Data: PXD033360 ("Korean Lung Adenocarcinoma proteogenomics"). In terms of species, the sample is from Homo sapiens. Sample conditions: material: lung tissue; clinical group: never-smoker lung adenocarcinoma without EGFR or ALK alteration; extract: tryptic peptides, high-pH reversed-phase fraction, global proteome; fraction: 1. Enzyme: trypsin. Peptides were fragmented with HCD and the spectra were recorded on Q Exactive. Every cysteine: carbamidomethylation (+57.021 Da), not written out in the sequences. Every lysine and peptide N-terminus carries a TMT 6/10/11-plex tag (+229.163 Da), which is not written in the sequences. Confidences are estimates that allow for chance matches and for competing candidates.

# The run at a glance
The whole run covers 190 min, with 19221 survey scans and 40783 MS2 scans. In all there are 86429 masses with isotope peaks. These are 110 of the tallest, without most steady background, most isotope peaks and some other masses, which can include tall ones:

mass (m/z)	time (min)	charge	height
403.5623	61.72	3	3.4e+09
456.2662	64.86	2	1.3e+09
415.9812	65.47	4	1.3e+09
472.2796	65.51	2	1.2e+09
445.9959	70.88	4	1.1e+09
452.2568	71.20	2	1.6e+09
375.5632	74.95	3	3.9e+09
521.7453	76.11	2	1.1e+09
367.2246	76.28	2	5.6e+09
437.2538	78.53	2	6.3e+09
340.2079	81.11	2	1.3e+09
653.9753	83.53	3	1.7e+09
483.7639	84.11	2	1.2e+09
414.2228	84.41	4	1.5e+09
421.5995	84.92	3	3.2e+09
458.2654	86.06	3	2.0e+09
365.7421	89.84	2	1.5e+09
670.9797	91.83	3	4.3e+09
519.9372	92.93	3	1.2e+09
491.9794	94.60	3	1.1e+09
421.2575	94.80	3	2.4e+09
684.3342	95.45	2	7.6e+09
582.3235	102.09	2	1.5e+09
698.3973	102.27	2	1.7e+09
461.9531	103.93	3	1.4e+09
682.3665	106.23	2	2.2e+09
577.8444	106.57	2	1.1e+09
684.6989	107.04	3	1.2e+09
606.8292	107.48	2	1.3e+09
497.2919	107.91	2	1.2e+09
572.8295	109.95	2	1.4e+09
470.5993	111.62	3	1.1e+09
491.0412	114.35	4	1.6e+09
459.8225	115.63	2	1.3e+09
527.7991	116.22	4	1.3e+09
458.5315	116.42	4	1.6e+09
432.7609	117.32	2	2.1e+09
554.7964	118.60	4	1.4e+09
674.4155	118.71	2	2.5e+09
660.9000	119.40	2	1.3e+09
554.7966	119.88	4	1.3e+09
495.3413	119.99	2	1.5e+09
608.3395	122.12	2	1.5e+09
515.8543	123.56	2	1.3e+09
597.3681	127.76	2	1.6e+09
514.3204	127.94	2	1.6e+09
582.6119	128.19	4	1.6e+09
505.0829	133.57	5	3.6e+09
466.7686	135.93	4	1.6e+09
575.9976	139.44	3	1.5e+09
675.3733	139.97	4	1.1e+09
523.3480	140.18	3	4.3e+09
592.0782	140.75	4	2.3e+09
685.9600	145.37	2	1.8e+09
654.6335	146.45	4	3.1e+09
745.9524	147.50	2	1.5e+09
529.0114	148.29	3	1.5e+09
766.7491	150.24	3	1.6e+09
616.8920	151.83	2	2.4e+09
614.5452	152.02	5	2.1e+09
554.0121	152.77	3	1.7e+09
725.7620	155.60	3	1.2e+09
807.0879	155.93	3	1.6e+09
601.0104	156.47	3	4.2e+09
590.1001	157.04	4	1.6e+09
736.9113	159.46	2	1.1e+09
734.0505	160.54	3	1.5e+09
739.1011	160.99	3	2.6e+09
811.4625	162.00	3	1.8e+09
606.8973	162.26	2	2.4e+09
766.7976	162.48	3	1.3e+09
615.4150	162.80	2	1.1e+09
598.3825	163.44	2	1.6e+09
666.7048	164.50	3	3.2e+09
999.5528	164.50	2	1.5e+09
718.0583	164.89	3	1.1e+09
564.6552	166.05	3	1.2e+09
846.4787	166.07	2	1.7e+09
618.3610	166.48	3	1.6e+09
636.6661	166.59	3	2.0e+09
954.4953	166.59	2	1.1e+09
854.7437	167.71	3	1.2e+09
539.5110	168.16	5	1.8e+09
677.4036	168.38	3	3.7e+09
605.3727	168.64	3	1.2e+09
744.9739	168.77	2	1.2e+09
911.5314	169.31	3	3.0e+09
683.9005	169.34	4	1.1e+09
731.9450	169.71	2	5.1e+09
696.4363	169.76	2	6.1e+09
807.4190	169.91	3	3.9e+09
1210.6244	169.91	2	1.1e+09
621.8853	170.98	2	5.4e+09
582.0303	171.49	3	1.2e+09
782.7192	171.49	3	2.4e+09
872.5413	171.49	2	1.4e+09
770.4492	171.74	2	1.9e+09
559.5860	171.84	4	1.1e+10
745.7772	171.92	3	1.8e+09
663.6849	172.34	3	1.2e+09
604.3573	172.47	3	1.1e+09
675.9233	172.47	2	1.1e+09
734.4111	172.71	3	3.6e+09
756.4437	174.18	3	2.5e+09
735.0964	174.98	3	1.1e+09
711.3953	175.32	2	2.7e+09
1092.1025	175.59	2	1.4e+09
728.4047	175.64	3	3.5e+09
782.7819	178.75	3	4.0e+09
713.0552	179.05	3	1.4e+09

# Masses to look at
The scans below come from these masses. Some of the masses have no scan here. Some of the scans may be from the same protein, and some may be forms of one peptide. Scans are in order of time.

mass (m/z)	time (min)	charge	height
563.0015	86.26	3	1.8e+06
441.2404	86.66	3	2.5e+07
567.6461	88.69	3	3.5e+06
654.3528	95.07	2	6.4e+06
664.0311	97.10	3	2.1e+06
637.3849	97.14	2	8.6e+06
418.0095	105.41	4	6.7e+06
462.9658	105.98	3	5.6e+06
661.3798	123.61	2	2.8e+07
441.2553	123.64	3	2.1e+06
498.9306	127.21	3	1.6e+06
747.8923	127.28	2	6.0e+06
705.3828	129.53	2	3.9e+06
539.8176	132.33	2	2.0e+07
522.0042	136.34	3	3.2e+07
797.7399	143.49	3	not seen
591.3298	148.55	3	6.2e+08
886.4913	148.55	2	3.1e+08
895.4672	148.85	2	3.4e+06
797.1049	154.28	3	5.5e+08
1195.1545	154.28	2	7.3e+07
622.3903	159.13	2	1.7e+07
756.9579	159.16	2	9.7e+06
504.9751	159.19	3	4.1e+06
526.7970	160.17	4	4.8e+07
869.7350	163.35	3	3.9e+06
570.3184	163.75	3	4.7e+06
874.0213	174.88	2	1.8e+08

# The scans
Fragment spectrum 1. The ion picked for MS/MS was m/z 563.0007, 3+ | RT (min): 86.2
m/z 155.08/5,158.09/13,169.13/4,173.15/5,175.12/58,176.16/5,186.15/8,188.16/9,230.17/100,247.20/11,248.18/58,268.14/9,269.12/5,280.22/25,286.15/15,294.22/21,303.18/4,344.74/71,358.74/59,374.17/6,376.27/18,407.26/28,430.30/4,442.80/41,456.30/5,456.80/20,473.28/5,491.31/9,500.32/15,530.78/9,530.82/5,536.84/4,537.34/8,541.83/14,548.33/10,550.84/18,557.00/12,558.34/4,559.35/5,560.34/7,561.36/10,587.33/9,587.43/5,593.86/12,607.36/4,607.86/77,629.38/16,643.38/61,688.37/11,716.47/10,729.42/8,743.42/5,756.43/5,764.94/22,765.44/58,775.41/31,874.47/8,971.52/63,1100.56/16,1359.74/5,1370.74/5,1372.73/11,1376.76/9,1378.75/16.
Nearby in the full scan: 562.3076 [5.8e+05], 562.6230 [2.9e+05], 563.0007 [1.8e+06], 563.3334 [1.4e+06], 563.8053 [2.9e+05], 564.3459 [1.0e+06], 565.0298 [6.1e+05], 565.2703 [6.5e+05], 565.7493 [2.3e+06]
Assigned peaks:
ion	m/z
y1 +R	175.12
y2 +Q	303.18
y4 +AV	473.28
y5 +N	587.33
y6 +T	688.37
y7 +S	775.41
y8 +V	874.47
y9 +P	971.52
y10 +E	1100.56
b1 +K	587.43
b1(2+)	294.22
b2 +E	716.47
b2(2+)	358.74
b3(2+) +P	407.26
b4(2+) +V	456.80
b5(2+) +S	500.32
b6(2+) +T	550.84
b7(2+) +N	607.86
b8(2+) +A	643.38
y1-NH3	158.09
y2-NH3	286.15
b5-H2O(2+)	491.31
b6-H2O(2+)	541.83
precursor-H2O(3+)	557.00
int(STNA)	374.17
whole tag	230.17
Leading candidate: KEPVSTNAVQR
How sure: confident

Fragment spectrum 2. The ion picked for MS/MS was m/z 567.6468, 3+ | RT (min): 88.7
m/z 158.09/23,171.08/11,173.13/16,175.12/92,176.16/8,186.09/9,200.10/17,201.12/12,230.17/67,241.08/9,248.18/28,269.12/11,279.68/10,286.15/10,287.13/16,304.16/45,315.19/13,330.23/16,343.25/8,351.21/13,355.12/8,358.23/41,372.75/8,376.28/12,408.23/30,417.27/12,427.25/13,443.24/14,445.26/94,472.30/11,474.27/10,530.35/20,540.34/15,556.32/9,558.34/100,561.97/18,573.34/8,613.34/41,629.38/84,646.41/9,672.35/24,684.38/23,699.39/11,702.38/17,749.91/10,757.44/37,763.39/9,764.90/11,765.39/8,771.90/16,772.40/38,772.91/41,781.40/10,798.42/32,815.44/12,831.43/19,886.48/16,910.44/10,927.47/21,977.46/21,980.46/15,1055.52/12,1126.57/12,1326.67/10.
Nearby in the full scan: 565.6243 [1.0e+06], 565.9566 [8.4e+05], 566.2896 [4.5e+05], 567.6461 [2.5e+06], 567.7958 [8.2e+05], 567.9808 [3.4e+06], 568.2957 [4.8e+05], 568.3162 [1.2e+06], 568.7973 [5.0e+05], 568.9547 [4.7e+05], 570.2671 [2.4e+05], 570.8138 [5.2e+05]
Assigned peaks:
ion	m/z
y1 +R	175.12
y2 +E	304.16
y4 +LR	573.34
y6(2+) +AG	351.21
y7 +N	815.44
y7(2+)	408.23
y12(2+)	672.35
b1 +Q	358.23
b2 +S	445.26
b3 +L	558.34
b4 +A	629.38
b5 +Q	757.44
b6 +E	886.48
b11(2+)	699.39
y1-NH3	158.09
y2-H2O	286.15
y2-NH3	287.13
y3-NH3	443.24
y4-NH3	556.32
y5-NH3	613.34
y6-NH3	684.38
y7-NH3	798.42
y8-NH3	927.47
y9-NH3	1055.52
y10-NH3	1126.57
y12-NH3	1326.67
b2-H2O	427.25
b3-H2O	540.34
a1	330.23
a2	417.27
a3	530.35
precursor-NH3(3+)	561.97
int(SL-CO)	173.13
int(NA)	186.09
int(AQ)	200.10
int(SL)	201.12
whole tag	230.17
Leading candidate: QSLAQENAGLRER
How sure: confident

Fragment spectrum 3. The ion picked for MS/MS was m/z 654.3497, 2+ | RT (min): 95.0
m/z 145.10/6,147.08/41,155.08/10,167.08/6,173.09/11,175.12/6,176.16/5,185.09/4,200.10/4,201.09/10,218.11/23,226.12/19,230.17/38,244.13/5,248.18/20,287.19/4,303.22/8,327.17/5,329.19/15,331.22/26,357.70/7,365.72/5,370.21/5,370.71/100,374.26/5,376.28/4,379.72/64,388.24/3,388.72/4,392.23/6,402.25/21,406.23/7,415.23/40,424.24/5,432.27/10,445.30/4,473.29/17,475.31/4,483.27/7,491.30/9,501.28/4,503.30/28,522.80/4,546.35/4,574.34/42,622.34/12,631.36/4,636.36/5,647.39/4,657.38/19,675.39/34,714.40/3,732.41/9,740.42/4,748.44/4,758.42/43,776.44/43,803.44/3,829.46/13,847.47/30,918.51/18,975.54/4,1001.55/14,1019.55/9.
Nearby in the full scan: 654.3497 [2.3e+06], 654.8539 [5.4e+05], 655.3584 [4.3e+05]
Assigned peaks:
ion	m/z
y1 +Q	147.08
y2 +A	218.11
b1 +T	331.22
b2 +T	432.27
b3 +A	503.30
b4 +A	574.34
b5 +T	675.39
b6 +T	776.44
b7 +A	847.47
b8 +A	918.51
b9 +T	1019.55
y2-H2O	200.10
y2-NH3	201.09
b5-H2O	657.38
b6-H2O	758.42
b7-H2O	829.46
b9-H2O	1001.55
a1	303.22
a3	475.31
a4	546.35
a5	647.39
a6	748.44
int(TA-CO)	145.10
int(TA-H2O)	155.08
int(TA)	173.09
int(TAA-H2O)	226.12
int(TAA)	244.13
whole tag	230.17
Leading candidate: TTAATTAATAAQ
How sure: probable

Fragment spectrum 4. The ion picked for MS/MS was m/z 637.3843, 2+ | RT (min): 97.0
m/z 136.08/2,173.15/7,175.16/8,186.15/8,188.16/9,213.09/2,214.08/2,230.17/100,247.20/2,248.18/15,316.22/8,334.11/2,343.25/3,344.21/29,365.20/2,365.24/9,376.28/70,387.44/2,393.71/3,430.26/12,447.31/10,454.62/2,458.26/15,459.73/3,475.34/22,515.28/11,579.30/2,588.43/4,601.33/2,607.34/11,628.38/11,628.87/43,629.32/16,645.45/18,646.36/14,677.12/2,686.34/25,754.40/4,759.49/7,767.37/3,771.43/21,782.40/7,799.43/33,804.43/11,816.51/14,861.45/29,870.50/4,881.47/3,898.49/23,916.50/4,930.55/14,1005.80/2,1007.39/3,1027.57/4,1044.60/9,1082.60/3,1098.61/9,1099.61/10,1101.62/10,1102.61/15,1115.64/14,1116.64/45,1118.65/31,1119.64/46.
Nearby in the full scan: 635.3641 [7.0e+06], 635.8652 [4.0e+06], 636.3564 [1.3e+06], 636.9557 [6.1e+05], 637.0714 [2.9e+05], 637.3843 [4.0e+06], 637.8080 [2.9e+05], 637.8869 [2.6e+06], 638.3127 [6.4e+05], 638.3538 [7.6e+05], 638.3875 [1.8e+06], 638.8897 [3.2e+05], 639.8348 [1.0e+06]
Assigned peaks:
ion	m/z
y1 +K	376.28
y2 +V	475.34
y3 +L	588.43
y4 +G	645.45
y5 +N	759.49
y6 +G	816.51
y7 +N	930.55
b1 +N	344.21
b2 +N	458.26
b3 +G	515.28
b4 +N	629.32
b5 +G	686.34
b6 +L	799.43
b7 +V	898.49
b6-NH3	782.40
b7-NH3	881.47
a1	316.22
a2	430.26
a4	601.33
a6	771.43
a7	870.50
precursor-H2O(2+)	628.38
precursor-NH3(2+)	628.87
whole tag	230.17
Leading candidate: NNGNGLVK
How sure: confident

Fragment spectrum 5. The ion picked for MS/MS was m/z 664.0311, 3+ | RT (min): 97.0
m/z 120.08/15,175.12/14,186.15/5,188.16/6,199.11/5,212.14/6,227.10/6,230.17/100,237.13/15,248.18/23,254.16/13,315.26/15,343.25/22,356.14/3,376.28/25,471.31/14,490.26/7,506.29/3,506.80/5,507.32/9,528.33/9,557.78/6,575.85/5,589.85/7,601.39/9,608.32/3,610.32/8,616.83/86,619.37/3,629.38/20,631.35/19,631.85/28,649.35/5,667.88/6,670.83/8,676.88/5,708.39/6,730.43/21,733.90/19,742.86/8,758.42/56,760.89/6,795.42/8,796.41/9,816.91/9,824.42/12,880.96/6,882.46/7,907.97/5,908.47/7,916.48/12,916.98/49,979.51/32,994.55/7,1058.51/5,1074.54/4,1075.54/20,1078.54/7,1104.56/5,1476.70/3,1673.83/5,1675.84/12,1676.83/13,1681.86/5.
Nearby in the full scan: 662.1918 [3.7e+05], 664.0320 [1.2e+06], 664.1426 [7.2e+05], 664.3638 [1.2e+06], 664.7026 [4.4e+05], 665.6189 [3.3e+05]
Assigned peaks:
ion	m/z
y1 +K	376.28
y2 +M	507.32
y2(2+)	254.16
y4 +SN	708.39
y5 +S	795.42
y6 +S	882.46
y7 +P	979.51
y7(2+)	490.26
y9(2+) +PR	616.83
y13(2+)	824.42
b1 +L	343.25
b2 +Q	471.31
b3 +G	528.33
b4 +T	629.38
b5 +E	758.42
b7(2+) +PR	506.29
y9-NH3(2+)	608.32
b7-NH3	994.55
a1	315.26
a4	601.39
a5	730.43
whole tag	230.17
Leading candidate: LQGTEPRPSSSNMK
How sure: confident

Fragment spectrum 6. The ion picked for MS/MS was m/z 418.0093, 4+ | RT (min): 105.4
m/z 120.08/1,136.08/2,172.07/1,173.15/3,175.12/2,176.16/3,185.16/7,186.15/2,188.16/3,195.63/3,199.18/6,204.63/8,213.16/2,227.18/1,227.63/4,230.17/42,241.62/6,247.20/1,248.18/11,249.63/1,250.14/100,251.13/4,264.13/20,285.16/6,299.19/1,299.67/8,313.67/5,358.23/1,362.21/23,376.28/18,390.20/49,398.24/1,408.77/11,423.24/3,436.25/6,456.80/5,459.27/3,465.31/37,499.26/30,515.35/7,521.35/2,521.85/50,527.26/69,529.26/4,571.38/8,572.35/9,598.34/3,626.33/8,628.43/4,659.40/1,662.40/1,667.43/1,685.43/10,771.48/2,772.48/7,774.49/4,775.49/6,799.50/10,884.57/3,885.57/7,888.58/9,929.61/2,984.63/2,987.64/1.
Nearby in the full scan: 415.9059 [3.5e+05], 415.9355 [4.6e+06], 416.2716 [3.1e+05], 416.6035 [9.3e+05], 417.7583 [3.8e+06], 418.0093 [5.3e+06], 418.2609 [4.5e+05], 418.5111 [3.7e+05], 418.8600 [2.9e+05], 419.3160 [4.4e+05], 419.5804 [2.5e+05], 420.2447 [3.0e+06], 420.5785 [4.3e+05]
Assigned peaks:
ion	m/z
y1 +K	376.28
y5(2+)	408.77
y6 +L	929.61
y6(2+)	465.31
y7(2+) +I	521.85
y8(2+) +V	571.38
b1 +C	390.20
b2 +H	527.26
b2(2+)	264.13
b3 +V	626.33
b3(2+)	313.67
y2-NH3	515.35
y3-NH3	628.43
y5-NH3	799.50
y6-NH3(2+)	456.80
a1	362.21
a2	499.26
a3	598.34
int(GN)	172.07
int(VI-CO)	185.16
int(IL-CO)	199.18
int(VI)	213.16
int(IL)	227.18
int(LGN)	285.16
int(ILGN)	398.24
whole tag	230.17
Leading candidate: CHVILGNLRK at M+1
How sure: confident

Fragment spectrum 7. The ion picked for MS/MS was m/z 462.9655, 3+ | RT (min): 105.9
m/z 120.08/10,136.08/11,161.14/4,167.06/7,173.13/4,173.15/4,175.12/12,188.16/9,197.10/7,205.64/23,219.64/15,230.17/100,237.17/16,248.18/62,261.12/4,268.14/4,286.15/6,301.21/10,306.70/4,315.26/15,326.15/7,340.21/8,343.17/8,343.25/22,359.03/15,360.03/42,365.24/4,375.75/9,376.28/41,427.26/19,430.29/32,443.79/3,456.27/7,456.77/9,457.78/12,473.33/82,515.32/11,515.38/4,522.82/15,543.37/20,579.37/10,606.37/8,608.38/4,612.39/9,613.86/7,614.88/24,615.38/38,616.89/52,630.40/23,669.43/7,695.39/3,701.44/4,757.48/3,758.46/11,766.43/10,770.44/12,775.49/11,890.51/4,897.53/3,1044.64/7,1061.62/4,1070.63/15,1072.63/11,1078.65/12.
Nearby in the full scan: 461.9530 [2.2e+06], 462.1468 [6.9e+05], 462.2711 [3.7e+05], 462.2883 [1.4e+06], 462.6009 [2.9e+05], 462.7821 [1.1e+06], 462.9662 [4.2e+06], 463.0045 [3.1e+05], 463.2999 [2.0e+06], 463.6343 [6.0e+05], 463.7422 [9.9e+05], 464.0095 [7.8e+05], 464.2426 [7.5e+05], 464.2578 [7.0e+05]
Assigned peaks:
ion	m/z
y1 +K	376.28
y2 +P	473.33
y2(2+)	237.17
y5 +AGR	757.48
y8 +SLS	1044.64
y8(2+)	522.82
b1 +L	343.25
b2 +S	430.29
b3 +L	543.37
b4 +S	630.40
b5 +A	701.44
b6 +G	758.46
b7(2+) +R	457.78
y3-NH3(2+)	306.70
y4-NH3	669.43
b4-H2O	612.39
b7-NH3	897.53
a1	315.26
a3	515.38
whole tag	230.17
Leading candidate: LSLSAGRPK
How sure: confident

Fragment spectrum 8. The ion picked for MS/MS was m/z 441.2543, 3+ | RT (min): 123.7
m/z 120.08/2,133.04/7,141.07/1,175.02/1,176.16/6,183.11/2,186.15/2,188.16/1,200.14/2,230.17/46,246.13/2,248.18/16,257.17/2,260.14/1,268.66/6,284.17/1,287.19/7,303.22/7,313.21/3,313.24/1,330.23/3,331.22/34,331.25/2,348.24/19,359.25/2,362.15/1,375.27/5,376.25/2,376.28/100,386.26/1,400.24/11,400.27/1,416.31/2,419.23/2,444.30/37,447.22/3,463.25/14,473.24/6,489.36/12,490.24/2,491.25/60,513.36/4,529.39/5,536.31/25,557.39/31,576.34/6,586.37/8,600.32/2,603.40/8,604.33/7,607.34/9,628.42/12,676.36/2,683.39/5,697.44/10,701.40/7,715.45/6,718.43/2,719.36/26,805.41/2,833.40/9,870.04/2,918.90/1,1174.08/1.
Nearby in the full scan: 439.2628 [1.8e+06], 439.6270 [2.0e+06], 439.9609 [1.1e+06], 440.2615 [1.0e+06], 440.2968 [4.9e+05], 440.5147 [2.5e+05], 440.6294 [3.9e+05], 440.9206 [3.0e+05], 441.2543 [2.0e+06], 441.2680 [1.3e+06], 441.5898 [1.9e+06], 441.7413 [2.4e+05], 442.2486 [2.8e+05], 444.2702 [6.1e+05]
Assigned peaks:
ion	m/z
y1 +K	376.28
y2 +L	489.36
y3 +N	603.40
y4 +D	718.43
b1 +T	331.22
b2 +C	491.25
b3 +L	604.33
b4 +D	719.36
b5 +N	833.40
y1-NH3	359.25
y3-NH3	586.37
y4-NH3	701.40
b2-H2O	473.24
a1	303.22
a2	463.25
a3	576.34
a5	805.41
immonium C(cam)	133.04
whole tag	230.17
Leading candidate: TCLDNLK
How sure: confident
Likely also present: TLLASACK [z=3] - b2 444.30, y2 536.31, b3 557.39, y3 607.34, b4 628.42, b5 715.45

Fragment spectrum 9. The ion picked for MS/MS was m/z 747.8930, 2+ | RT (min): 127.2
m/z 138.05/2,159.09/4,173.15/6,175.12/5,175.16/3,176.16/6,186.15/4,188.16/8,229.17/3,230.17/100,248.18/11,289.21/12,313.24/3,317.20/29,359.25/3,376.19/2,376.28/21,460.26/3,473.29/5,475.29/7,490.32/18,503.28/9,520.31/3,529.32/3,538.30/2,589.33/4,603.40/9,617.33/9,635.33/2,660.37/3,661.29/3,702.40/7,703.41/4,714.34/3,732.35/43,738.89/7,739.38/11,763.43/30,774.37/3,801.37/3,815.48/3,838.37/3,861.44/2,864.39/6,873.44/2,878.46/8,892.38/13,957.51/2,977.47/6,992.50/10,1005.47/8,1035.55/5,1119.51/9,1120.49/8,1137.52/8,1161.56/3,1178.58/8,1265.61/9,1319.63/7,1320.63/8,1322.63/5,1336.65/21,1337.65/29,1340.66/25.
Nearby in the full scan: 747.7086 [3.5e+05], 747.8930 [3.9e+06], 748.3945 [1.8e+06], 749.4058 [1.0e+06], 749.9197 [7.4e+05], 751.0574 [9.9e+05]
Assigned peaks:
ion	m/z
y1 +K	376.28
y2 +N	490.32
y3 +L	603.40
y4 +C	763.43
y5 +D	878.46
y6 +N	992.50
y7 +W	1178.58
b1 +S	317.20
b2 +W	503.28
b3 +N	617.33
b4 +D	732.35
b5 +C	892.38
b6 +L	1005.47
b7 +N	1119.51
y1-NH3	359.25
y2-NH3	473.29
y5-NH3	861.44
y7-NH3	1161.56
b4-H2O	714.34
a1	289.21
a2	475.29
a3	589.33
a5	864.39
a6	977.47
precursor-H2O(2+)	738.89
precursor-NH3(2+)	739.38
immonium W	159.09
whole tag	230.17
Leading candidate: SWNDCLNK
How sure: confident

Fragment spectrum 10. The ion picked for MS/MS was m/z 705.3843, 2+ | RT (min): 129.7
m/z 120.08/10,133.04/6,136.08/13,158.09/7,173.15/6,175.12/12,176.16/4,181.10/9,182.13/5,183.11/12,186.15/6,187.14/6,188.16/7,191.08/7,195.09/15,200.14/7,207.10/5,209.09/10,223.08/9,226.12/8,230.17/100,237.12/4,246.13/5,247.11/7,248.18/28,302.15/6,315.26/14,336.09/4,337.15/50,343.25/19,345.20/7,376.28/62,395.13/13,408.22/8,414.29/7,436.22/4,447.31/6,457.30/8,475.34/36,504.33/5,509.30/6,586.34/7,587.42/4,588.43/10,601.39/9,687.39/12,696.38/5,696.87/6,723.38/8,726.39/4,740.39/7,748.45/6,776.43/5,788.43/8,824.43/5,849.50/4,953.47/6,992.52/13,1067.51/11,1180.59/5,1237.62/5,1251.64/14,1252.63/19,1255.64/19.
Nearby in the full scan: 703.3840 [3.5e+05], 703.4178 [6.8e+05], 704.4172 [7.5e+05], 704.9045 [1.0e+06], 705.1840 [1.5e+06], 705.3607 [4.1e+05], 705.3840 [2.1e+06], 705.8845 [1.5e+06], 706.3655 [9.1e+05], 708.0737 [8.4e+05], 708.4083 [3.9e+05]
Assigned peaks:
ion	m/z
y1 +R	175.12
y7	723.38
y9 +TE	953.47
y10 +N	1067.51
b1 +L	343.25
b2 +N	457.30
b4 +TE	687.39
b5 +T	788.43
b7 +FG	992.52
y1-NH3	158.09
y3-NH3	302.15
a1	315.26
precursor-H2O(2+)	696.38
precursor-NH3(2+)	696.87
immonium F	120.08
whole tag	230.17
Leading candidate: LNTETFGVSGR
How sure: confident

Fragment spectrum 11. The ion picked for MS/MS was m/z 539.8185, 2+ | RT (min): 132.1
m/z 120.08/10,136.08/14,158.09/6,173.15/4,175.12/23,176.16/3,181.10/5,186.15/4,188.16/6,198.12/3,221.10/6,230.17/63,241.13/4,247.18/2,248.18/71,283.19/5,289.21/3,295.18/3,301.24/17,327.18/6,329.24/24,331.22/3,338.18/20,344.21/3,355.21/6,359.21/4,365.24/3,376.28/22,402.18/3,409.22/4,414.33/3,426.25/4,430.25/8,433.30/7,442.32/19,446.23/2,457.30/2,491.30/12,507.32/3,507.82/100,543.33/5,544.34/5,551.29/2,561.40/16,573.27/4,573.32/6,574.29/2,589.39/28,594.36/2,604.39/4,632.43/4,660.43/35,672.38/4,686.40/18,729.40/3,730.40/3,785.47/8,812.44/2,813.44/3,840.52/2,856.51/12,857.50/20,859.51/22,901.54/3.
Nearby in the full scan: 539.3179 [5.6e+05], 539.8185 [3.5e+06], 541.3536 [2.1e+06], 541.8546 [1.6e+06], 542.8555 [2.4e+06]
Assigned peaks:
ion	m/z
y1 +R	175.12
b1 +V	329.24
b2 +L	442.32
b3 +F	589.39
b4 +A	660.43
y1-NH3	158.09
y3-CH4SO	355.21
y3-NH3	402.18
y4-CH4SO	426.25
y6-CH4SO	686.40
b6-CH4SO	840.52
a1	301.24
a2	414.33
a3	561.40
a4	632.43
precursor-CH4SO(2+)	507.82
immonium F	120.08
whole tag	230.17
Leading candidate: VLFAPM(ox)R
How sure: probable

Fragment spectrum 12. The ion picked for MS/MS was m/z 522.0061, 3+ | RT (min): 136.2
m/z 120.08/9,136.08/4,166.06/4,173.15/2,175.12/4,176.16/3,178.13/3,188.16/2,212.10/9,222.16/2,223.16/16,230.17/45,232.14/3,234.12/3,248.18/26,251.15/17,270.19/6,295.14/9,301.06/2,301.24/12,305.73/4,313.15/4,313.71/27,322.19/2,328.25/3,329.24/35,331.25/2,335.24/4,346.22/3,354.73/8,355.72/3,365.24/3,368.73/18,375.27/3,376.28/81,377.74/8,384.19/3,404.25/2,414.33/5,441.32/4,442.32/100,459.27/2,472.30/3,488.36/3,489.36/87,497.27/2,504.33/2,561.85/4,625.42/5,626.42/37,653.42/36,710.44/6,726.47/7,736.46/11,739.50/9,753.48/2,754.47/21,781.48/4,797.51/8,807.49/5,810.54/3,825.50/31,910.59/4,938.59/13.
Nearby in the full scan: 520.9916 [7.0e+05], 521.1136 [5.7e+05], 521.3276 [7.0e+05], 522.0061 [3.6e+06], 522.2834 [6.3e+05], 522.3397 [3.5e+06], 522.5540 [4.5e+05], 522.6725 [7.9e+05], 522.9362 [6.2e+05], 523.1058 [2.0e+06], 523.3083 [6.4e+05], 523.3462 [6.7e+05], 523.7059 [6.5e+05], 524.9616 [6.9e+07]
Assigned peaks:
ion	m/z
y1 +K	376.28
y2 +L	489.36
y3 +H	626.42
y3(2+)	313.71
y4 +L	739.50
y5 +A	810.54
y8(2+) +PNT	561.85
b1 +V	329.24
b2 +L	442.32
b4 +PN	653.42
b5 +T	754.47
b6 +A	825.50
b7 +L	938.59
b5-H2O	736.46
b6-H2O	807.49
a1	301.24
a2	414.33
a4	625.42
a5	726.47
a6	797.51
a7	910.59
int(PN)	212.10
int(LH-CO)	223.16
int(LH)	251.15
int(PNT-H2O)	295.14
int(PNT)	313.15
int(ALH)	322.19
int(PNTA)	384.19
int(PNTAL)	497.27
whole tag	230.17
Leading candidate: VLPNTALHLK
How sure: confident

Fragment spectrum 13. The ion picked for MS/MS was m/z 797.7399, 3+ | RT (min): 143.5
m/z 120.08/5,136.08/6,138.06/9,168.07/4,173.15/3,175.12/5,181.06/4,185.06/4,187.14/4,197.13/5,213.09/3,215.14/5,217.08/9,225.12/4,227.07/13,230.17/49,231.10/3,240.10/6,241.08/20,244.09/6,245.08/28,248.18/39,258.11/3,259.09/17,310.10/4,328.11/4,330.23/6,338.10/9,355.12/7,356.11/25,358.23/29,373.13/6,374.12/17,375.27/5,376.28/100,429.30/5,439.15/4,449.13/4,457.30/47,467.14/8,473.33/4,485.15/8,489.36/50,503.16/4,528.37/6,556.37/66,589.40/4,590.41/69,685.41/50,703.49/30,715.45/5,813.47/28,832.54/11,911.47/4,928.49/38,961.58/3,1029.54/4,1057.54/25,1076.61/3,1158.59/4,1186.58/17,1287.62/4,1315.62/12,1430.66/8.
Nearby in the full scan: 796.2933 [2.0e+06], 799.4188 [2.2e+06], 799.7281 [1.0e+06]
Assigned peaks:
ion	m/z
y1 +K	376.28
y2 +L	489.36
y3 +T	590.41
y4 +L	703.49
y5 +E	832.54
y6 +E	961.58
y7 +D	1076.61
b1 +Q	358.23
b2 +V	457.30
b3 +V	556.37
b4 +E	685.41
b5 +Q	813.47
b6 +D	928.49
b7 +E	1057.54
b8 +E	1186.58
b9 +E	1315.62
b10 +D	1430.66
b6-NH3	911.47
a1	330.23
a2	429.30
a3	528.37
a7	1029.54
a8	1158.59
a9	1287.62
int(LT-CO)	187.14
int(LT-H2O)	197.13
int(LT)	215.14
int(DE-CO)	217.08
int(DE-H2O)	227.07
int(EE-CO)	231.10
int(EQ-H2O)	240.10
int(EE-H2O)	241.08
int(QD)	244.09
int(DE)	245.08
int(EQ)	258.11
int(EE)	259.09
int(EQD-H2O)	355.12
int(DEE-H2O)	356.11
int(EQD)	373.13
int(DEE)	374.12
int(DEEE)	503.16
whole tag	230.17
Leading candidate: QVVEQDEEEDEELTLK
How sure: probable

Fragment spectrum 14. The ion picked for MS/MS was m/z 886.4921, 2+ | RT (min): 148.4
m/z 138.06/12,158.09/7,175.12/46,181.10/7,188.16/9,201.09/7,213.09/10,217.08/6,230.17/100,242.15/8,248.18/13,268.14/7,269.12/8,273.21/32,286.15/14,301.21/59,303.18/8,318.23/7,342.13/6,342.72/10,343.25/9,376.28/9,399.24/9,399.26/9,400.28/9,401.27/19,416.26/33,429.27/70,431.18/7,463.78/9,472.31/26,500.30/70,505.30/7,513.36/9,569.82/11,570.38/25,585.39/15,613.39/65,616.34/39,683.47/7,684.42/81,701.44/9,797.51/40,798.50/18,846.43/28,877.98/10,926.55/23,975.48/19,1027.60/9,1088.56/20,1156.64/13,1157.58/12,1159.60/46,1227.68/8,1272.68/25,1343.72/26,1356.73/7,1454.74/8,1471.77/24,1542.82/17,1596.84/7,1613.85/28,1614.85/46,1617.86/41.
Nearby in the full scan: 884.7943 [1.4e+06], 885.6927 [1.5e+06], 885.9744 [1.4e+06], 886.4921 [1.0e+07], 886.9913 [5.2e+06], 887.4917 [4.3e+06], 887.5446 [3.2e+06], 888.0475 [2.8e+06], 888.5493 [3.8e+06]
Assigned peaks:
ion	m/z
y1 +R	175.12
y2 +Q	303.18
y3 +L	416.26
y5 +AE	616.34
y7 +TE	846.43
y8 +E	975.48
y9 +I	1088.56
y10 +A	1159.60
y11 +L	1272.68
y12 +A	1343.72
y13 +Q	1471.77
b1 +A	301.21
b2 +Q	429.27
b3 +A	500.30
b4 +L	613.39
b5 +A	684.42
b6 +I	797.51
b7 +E	926.55
b8 +T	1027.60
b9 +E	1156.64
b10 +A	1227.68
b11 +E	1356.73
y1-NH3	158.09
y2-NH3	286.15
y3-NH3	399.24
y13-NH3	1454.74
a1	273.21
a2	401.27
a3	472.31
a4	585.39
precursor-NH3(2+)	877.98
int(EA)	201.09
int(LQ)	242.15
int(ETEA)	431.18
whole tag	230.17
Leading candidate: AQALAIETEAELQR
How sure: confident

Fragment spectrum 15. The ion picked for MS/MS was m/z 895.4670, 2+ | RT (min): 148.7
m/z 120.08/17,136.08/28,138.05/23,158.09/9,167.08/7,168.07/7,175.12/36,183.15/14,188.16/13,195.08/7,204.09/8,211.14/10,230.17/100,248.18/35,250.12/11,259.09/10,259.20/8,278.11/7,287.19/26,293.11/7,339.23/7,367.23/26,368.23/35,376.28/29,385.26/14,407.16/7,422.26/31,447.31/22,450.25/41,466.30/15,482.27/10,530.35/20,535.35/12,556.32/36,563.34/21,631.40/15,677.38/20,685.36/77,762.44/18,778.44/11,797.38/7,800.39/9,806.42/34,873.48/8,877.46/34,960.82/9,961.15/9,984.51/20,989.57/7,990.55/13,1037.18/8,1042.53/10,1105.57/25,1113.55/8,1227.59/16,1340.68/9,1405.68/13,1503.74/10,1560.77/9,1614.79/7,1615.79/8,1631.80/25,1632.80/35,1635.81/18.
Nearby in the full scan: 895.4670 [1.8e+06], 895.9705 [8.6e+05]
Assigned peaks:
ion	m/z
y1 +R	175.12
y3 +PL	385.26
y5 +GN	556.32
y6 +E	685.36
y7 +D	800.39
y9 +AI	984.51
y10 +E	1113.55
y11 +N	1227.59
y12 +I	1340.68
y13 +Y	1503.74
b1 +G	287.19
b2 +Y	450.25
b3 +I	563.34
b4 +N	677.38
b5 +E	806.42
b6 +A	877.46
b7 +I	990.55
b8 +D	1105.57
b11 +EGN	1405.68
y1-NH3	158.09
y3-NH3	368.23
y4-NH3	482.27
a1	259.20
a2	422.26
a3	535.35
int(PL-CO)	183.15
int(PL)	211.14
immonium Y	136.08
whole tag	230.17
Leading candidate: GYINEAIDEGNPLR
How sure: confident

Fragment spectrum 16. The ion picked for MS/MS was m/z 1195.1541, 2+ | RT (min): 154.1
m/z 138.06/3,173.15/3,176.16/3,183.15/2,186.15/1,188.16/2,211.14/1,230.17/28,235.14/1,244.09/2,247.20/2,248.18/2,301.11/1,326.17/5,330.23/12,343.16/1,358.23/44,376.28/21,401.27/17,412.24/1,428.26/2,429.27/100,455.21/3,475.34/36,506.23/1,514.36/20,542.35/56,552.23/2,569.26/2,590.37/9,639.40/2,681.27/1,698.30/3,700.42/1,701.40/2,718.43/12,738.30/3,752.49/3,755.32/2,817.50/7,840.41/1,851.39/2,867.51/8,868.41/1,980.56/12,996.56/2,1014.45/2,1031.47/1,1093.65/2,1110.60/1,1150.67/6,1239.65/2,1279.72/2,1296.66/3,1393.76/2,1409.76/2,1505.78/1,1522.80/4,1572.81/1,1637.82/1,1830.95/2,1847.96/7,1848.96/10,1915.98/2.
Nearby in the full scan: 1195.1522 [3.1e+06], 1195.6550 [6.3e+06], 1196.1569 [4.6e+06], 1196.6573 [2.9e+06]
Assigned peaks:
ion	m/z
y1 +K	376.28
y2 +V	475.34
y3 +D	590.37
y4 +Q	718.43
y5 +V	817.50
y6 +Y	980.56
y7 +I	1093.65
y8 +G	1150.67
y9 +E	1279.72
y10 +N	1393.76
y11 +E	1522.80
y12 +D	1637.82
y14 +PL	1847.96
b1 +Q	358.23
b2 +A	429.27
b3 +I	542.35
b4 +P	639.40
b5 +L	752.49
b6 +D	867.51
b7 +E	996.56
b8 +N	1110.60
b9 +E	1239.65
b10 +G	1296.66
b11 +I	1409.76
b12 +Y	1572.81
y4-H2O	700.42
y4-NH3	701.40
y11-NH3	1505.78
y14-NH3	1830.95
b2-NH3	412.24
a1	330.23
a2	401.27
a3	514.36
int(IP-CO)	183.15
int(IP)	211.14
int(EN)	244.09
int(NEG)	301.11
int(PLD)	326.17
int(VQD)	343.16
int(PLDE)	455.21
int(YVQD)	506.23
int(PLDEN)	569.26
int(PLDENE)	698.30
whole tag	230.17
y14 13C	1848.96
Leading candidate: QAIPLDENEGIYVQDVK
How sure: confident

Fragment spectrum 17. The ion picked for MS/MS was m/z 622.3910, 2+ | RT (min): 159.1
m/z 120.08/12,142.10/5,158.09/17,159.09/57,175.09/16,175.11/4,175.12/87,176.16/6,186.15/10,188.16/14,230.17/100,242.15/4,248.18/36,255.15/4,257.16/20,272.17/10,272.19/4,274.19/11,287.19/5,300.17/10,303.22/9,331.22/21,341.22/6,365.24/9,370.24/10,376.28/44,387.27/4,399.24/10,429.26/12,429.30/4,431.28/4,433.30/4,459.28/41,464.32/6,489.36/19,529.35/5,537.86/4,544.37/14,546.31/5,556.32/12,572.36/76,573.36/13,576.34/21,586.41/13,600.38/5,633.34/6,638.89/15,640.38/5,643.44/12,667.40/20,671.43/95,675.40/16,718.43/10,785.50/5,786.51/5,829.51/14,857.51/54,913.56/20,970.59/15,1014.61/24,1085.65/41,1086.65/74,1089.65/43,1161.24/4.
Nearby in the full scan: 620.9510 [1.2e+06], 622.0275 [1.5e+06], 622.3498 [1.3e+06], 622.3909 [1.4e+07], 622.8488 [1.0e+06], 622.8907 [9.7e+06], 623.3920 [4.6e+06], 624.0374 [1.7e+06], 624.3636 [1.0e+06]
Assigned peaks:
ion	m/z
y1 +R	175.12
y2 +V	274.19
y3 +L	387.27
y4 +W	573.36
y6 +LV	785.50
y7 +Q	913.56
b1 +T	331.22
b2 +Q	459.28
b3 +L	572.36
b4 +V	671.43
b5 +W	857.51
b6 +L	970.59
y1-NH3	158.09
y2-NH3	257.16
y3-NH3	370.24
y4-NH3	556.32
a1	303.22
a2	431.28
a3	544.37
a4	643.44
a5	829.51
int(QL)	242.15
int(WL-CO)	272.17
int(WL)	300.17
int(QLV)	341.22
int(LVW)	399.24
immonium W	159.09
whole tag	230.17
y6 13C	786.51
Leading candidate: TQLVWLVR
How sure: confident

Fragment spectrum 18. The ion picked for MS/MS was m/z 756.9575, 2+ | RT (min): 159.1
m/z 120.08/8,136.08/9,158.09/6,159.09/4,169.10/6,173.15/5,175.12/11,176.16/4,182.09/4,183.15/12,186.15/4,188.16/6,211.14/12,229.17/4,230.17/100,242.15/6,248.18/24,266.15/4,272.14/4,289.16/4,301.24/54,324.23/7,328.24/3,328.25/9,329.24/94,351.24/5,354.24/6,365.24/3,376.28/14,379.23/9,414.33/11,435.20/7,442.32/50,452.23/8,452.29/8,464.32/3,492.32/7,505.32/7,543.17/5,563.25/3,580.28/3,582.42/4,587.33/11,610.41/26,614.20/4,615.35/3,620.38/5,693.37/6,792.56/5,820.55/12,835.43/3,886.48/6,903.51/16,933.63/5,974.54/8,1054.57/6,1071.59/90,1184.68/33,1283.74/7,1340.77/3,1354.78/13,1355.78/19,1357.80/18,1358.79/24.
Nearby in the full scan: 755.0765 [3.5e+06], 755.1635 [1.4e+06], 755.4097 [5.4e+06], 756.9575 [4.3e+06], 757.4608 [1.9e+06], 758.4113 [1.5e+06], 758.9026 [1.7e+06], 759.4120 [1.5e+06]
Assigned peaks:
ion	m/z
y1 +R	175.12
y3 +GG	289.16
y4 +Y	452.23
y5 +Q	580.28
y6 +L	693.37
y8 +PI	903.51
y9 +A	974.54
y10 +P	1071.59
y11 +L	1184.68
b1 +V	329.24
b2 +L	442.32
b4 +PA	610.41
b6 +PI	820.55
b7 +L	933.63
y1-NH3	158.09
y3-NH3	272.14
y4-NH3	435.20
y5-NH3	563.25
y8-NH3	886.48
y10-NH3	1054.57
a1	301.24
a2	414.33
a4	582.42
a6	792.56
int(PA)	169.10
int(LP-CO)	183.15
int(LP)	211.14
int(LQ)	242.15
int(PAP)	266.15
int(PIL)	324.23
int(LPAP)	379.23
int(PILQ)	452.29
int(PAPIL)	492.32
int(PILQY)	615.35
int(PAPILQ)	620.38
immonium Y	136.08
whole tag	230.17
Leading candidate: VLPAPILQYGGR
How sure: confident

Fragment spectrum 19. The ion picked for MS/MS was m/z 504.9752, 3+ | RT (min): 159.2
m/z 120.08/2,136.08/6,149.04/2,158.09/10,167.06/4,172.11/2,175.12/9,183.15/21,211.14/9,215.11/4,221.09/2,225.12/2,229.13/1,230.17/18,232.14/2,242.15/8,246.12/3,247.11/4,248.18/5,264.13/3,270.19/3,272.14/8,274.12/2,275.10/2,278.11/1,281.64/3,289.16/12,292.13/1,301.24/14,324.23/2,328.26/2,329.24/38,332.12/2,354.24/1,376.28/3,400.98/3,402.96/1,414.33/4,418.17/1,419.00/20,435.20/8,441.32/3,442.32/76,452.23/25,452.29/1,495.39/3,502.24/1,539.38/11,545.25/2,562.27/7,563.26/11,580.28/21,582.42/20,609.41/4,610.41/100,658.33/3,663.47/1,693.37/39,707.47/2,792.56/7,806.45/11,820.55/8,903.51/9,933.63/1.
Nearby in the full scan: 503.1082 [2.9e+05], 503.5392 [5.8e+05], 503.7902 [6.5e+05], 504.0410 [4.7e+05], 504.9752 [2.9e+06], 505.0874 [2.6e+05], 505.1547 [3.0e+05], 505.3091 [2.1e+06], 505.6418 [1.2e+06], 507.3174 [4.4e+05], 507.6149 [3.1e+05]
Same neutral mass as scan 18, at another charge and at about the same time. Recurring here: scan 18's b6, b7, y1, y3, y4, y5, y6 and y8.
Assigned peaks:
ion	m/z
y1 +R	175.12
y2 +G	232.14
y3 +G	289.16
y4 +Y	452.23
y5 +Q	580.28
y6 +L	693.37
y7 +I	806.45
y8 +P	903.51
b1 +V	329.24
b2 +L	442.32
b3 +P	539.38
b4 +A	610.41
b5 +P	707.47
b6 +I	820.55
b7 +L	933.63
y1-NH3	158.09
y2-NH3	215.11
y3-NH3	272.14
y4-NH3	435.20
y5-NH3	563.26
a1	301.24
a2	414.33
a4	582.42
a6	792.56
int(LP-CO)	183.15
int(LP)	211.14
int(YG)	221.09
int(LQ)	242.15
int(QY-CO)	264.13
int(YGG)	278.11
int(QY)	292.13
int(PIL)	324.23
int(PILQ)	452.29
immonium Y	136.08
whole tag	230.17
Leading candidate: VLPAPILQYGGR
How sure: confident

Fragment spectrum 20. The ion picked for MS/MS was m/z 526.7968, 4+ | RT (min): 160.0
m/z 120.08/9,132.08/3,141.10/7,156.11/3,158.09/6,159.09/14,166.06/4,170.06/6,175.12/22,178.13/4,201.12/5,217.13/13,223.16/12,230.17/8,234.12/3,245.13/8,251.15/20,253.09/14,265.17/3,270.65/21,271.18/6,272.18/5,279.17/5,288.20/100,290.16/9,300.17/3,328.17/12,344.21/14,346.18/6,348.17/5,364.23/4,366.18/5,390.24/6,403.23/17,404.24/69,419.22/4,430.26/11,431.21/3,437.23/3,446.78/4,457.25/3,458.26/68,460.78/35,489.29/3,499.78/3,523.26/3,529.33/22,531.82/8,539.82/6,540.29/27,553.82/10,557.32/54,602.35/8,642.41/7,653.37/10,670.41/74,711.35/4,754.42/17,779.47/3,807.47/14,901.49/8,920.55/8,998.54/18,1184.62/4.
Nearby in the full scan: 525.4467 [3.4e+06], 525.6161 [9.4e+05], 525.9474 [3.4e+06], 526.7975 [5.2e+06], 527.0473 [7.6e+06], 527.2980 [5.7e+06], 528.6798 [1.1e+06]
Assigned peaks:
ion	m/z
y1 +R	175.12
y2 +L	288.20
y3 +D	403.23
y4 +H	540.29
y4(2+)	270.65
y5 +I	653.37
y6 +T	754.42
y7 +F	901.49
y8 +P	998.54
y8(2+)	499.78
y9 +W	1184.62
b1 +N	344.21
b2 +N	458.26
b3 +V	557.32
b4 +L	670.41
b5 +H	807.47
b5(2+)	404.24
b6 +L	920.55
b6(2+)	460.78
b7(2+) +W	553.82
b8(2+) +P	602.35
y1-NH3	158.09
y2-NH3	271.18
y4-NH3	523.26
a2	430.26
a3	529.33
a4	642.41
a5	779.47
int(PF-CO)	217.13
int(LH-CO)	223.16
int(PF)	245.13
int(LH)	251.15
int(HD)	253.09
int(LW-CO)	272.18
int(LW)	300.17
int(PFT-H2O)	328.17
int(PFT)	346.18
int(LHL)	364.23
int(IHD)	366.18
int(WPF)	431.21
int(HLW)	437.23
int(PFTIHD)	711.35
immonium F	120.08
immonium W	159.09
whole tag	230.17
Leading candidate: NNVLHLWPFTIHDLR
How sure: confident

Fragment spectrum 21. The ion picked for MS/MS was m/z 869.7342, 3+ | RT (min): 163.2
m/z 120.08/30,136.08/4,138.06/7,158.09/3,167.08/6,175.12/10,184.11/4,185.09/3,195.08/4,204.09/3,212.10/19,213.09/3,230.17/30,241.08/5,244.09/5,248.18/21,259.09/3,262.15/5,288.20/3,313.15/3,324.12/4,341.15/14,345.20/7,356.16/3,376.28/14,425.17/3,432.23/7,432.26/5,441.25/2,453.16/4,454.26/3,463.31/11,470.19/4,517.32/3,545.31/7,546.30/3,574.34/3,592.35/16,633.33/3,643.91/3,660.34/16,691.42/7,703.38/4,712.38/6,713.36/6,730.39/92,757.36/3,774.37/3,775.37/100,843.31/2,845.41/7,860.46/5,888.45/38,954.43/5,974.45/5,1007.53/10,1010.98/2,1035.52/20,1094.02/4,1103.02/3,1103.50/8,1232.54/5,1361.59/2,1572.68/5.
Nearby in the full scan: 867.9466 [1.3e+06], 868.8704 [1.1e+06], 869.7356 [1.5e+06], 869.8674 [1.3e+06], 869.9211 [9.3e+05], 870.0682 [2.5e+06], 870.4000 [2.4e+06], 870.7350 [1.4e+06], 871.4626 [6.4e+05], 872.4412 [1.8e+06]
Assigned peaks:
ion	m/z
y1 +R	175.12
y2 +S	262.15
y4 +GL	432.26
y5 +N	546.30
y6 +S	633.33
y7 +P	730.39
y8 +D	845.41
y9 +E	974.45
y10 +E	1103.50
y11 +E	1232.54
y12 +E	1361.59
y14 +PN	1572.68
b1 +D	345.20
b2 +S	432.23
b3 +L	545.31
b4 +D	660.34
b5 +D	775.37
b6 +L	888.45
b7 +F	1035.52
y1-NH3	158.09
y7-H2O	712.38
y7-NH3	713.36
b5-H2O	757.36
a3	517.32
a6	860.46
a7	1007.53
int(PS-H2O)	167.08
int(PN-CO)	184.11
int(PS)	185.09
int(PN)	212.10
int(DP)	213.09
int(EE-H2O)	241.08
int(NE)	244.09
int(EE)	259.09
int(PNE)	341.15
int(PSNG)	356.16
int(PNEE)	470.19
immonium F	120.08
whole tag	230.17
Leading candidate: DSLDDLFPNEEEEDPSNGLSR
How sure: confident

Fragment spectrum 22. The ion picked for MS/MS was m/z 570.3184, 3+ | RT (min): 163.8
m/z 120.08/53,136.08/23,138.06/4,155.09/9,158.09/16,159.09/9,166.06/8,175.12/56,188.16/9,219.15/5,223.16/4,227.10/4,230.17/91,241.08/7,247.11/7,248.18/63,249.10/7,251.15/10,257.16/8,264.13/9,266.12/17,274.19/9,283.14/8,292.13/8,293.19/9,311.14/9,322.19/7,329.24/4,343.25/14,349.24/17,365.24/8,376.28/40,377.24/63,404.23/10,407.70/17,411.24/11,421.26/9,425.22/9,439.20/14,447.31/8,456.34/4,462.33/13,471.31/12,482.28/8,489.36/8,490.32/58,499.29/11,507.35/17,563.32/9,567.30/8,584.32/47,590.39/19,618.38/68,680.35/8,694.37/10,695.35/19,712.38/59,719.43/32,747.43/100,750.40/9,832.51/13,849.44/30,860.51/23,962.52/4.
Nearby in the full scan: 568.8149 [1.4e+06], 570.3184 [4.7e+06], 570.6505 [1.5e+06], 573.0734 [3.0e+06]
Assigned peaks:
ion	m/z
y1 +R	175.12
y2 +V	274.19
y3 +F	421.26
y4 +Y	584.32
y5 +Q	712.38
y6 +H	849.44
y6(2+)	425.22
y7 +L	962.52
b1 +F	377.24
b2 +L	490.32
b3 +Q	618.38
b4 +E	747.43
b5 +L	860.51
b6(2+) +H	499.29
b7(2+) +Q	563.32
y1-NH3	158.09
y2-NH3	257.16
y3-NH3	404.23
y4-NH3	567.30
y5-NH3	695.35
a1	349.24
a2	462.33
a3	590.39
a4	719.43
a5	832.51
int(LH-CO)	223.16
int(LH)	251.15
int(QY-CO)	264.13
int(HQ)	266.12
int(YF-CO)	283.14
int(QY)	292.13
int(YF)	311.14
int(QYF)	439.20
immonium F	120.08
immonium Y	136.08
whole tag	230.17
Leading candidate: FLQELHQYFVR
How sure: confident

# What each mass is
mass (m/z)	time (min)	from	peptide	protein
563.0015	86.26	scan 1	KEPVSTNAVQR	RPUSD4
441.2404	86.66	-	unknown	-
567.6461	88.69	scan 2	QSLAQENAGLRER	HOOK2
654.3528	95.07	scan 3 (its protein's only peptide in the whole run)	TTAATTAATAAQ	SRP14 (rests on one peptide)
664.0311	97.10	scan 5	LQGTEPRPSSSNMK	KLC4
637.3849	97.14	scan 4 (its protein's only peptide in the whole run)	NNGNGLVK	RBM12 (rests on one peptide)
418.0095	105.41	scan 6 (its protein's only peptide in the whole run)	CHVILGNLRK at M+1	SRD5A3 (rests on one peptide)
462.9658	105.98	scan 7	LSLSAGRPK	MVP
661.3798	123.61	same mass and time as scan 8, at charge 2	TCLDNLK	IQGAP2
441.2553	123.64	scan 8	TCLDNLK	IQGAP2
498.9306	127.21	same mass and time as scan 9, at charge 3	SWNDCLNK	SUPT16H
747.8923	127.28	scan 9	SWNDCLNK	SUPT16H
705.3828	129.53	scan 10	LNTETFGVSGR	LSM14B
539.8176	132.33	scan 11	VLFAPM(ox)R	MVP
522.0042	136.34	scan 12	VLPNTALHLK	MVP
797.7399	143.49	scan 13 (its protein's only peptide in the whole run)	QVVEQDEEEDEELTLK	PSEN1 (rests on one peptide)
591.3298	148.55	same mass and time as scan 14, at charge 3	AQALAIETEAELQR	MVP
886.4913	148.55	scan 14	AQALAIETEAELQR	MVP
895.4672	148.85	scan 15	GYINEAIDEGNPLR	IQGAP2
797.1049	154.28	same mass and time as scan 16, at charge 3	QAIPLDENEGIYVQDVK	MVP
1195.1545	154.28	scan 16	QAIPLDENEGIYVQDVK	MVP
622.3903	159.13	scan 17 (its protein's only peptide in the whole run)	TQLVWLVR	INTS3 (rests on one peptide)
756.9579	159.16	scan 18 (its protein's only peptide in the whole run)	VLPAPILQYGGR	AGO1 (rests on one peptide)
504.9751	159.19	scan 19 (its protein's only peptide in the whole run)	VLPAPILQYGGR	AGO1 (rests on one peptide)
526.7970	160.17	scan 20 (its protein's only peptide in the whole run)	NNVLHLWPFTIHDLR	MICAL2 (or a close relative) (rests on one peptide)
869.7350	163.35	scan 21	DSLDDLFPNEEEEDPSNGLSR	KLC4
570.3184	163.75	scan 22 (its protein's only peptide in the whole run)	FLQELHQYFVR	RAPGEFL1 (rests on one peptide)
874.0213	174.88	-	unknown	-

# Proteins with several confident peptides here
- Scans 5 and 21: 2 peptides of Kinesin light chain 4 (KLC4, Q9NSK0). These scans cover residues 173-193 and 573-586 of its 619 residues.
- Scans 7, 11, 12, 14 and 16: 5 peptides of Major vault protein (MVP, Q14764). These scans cover residues 43-49, 115-124, 378-394, 498-506 and 748-761 of its 893 residues.
- Scans 8 and 15: 2 peptides of Ras GTPase-activating-like protein IQGAP2 (IQGAP2, Q13576). These scans cover residues 458-471 and 1448-1454 of its 1575 residues.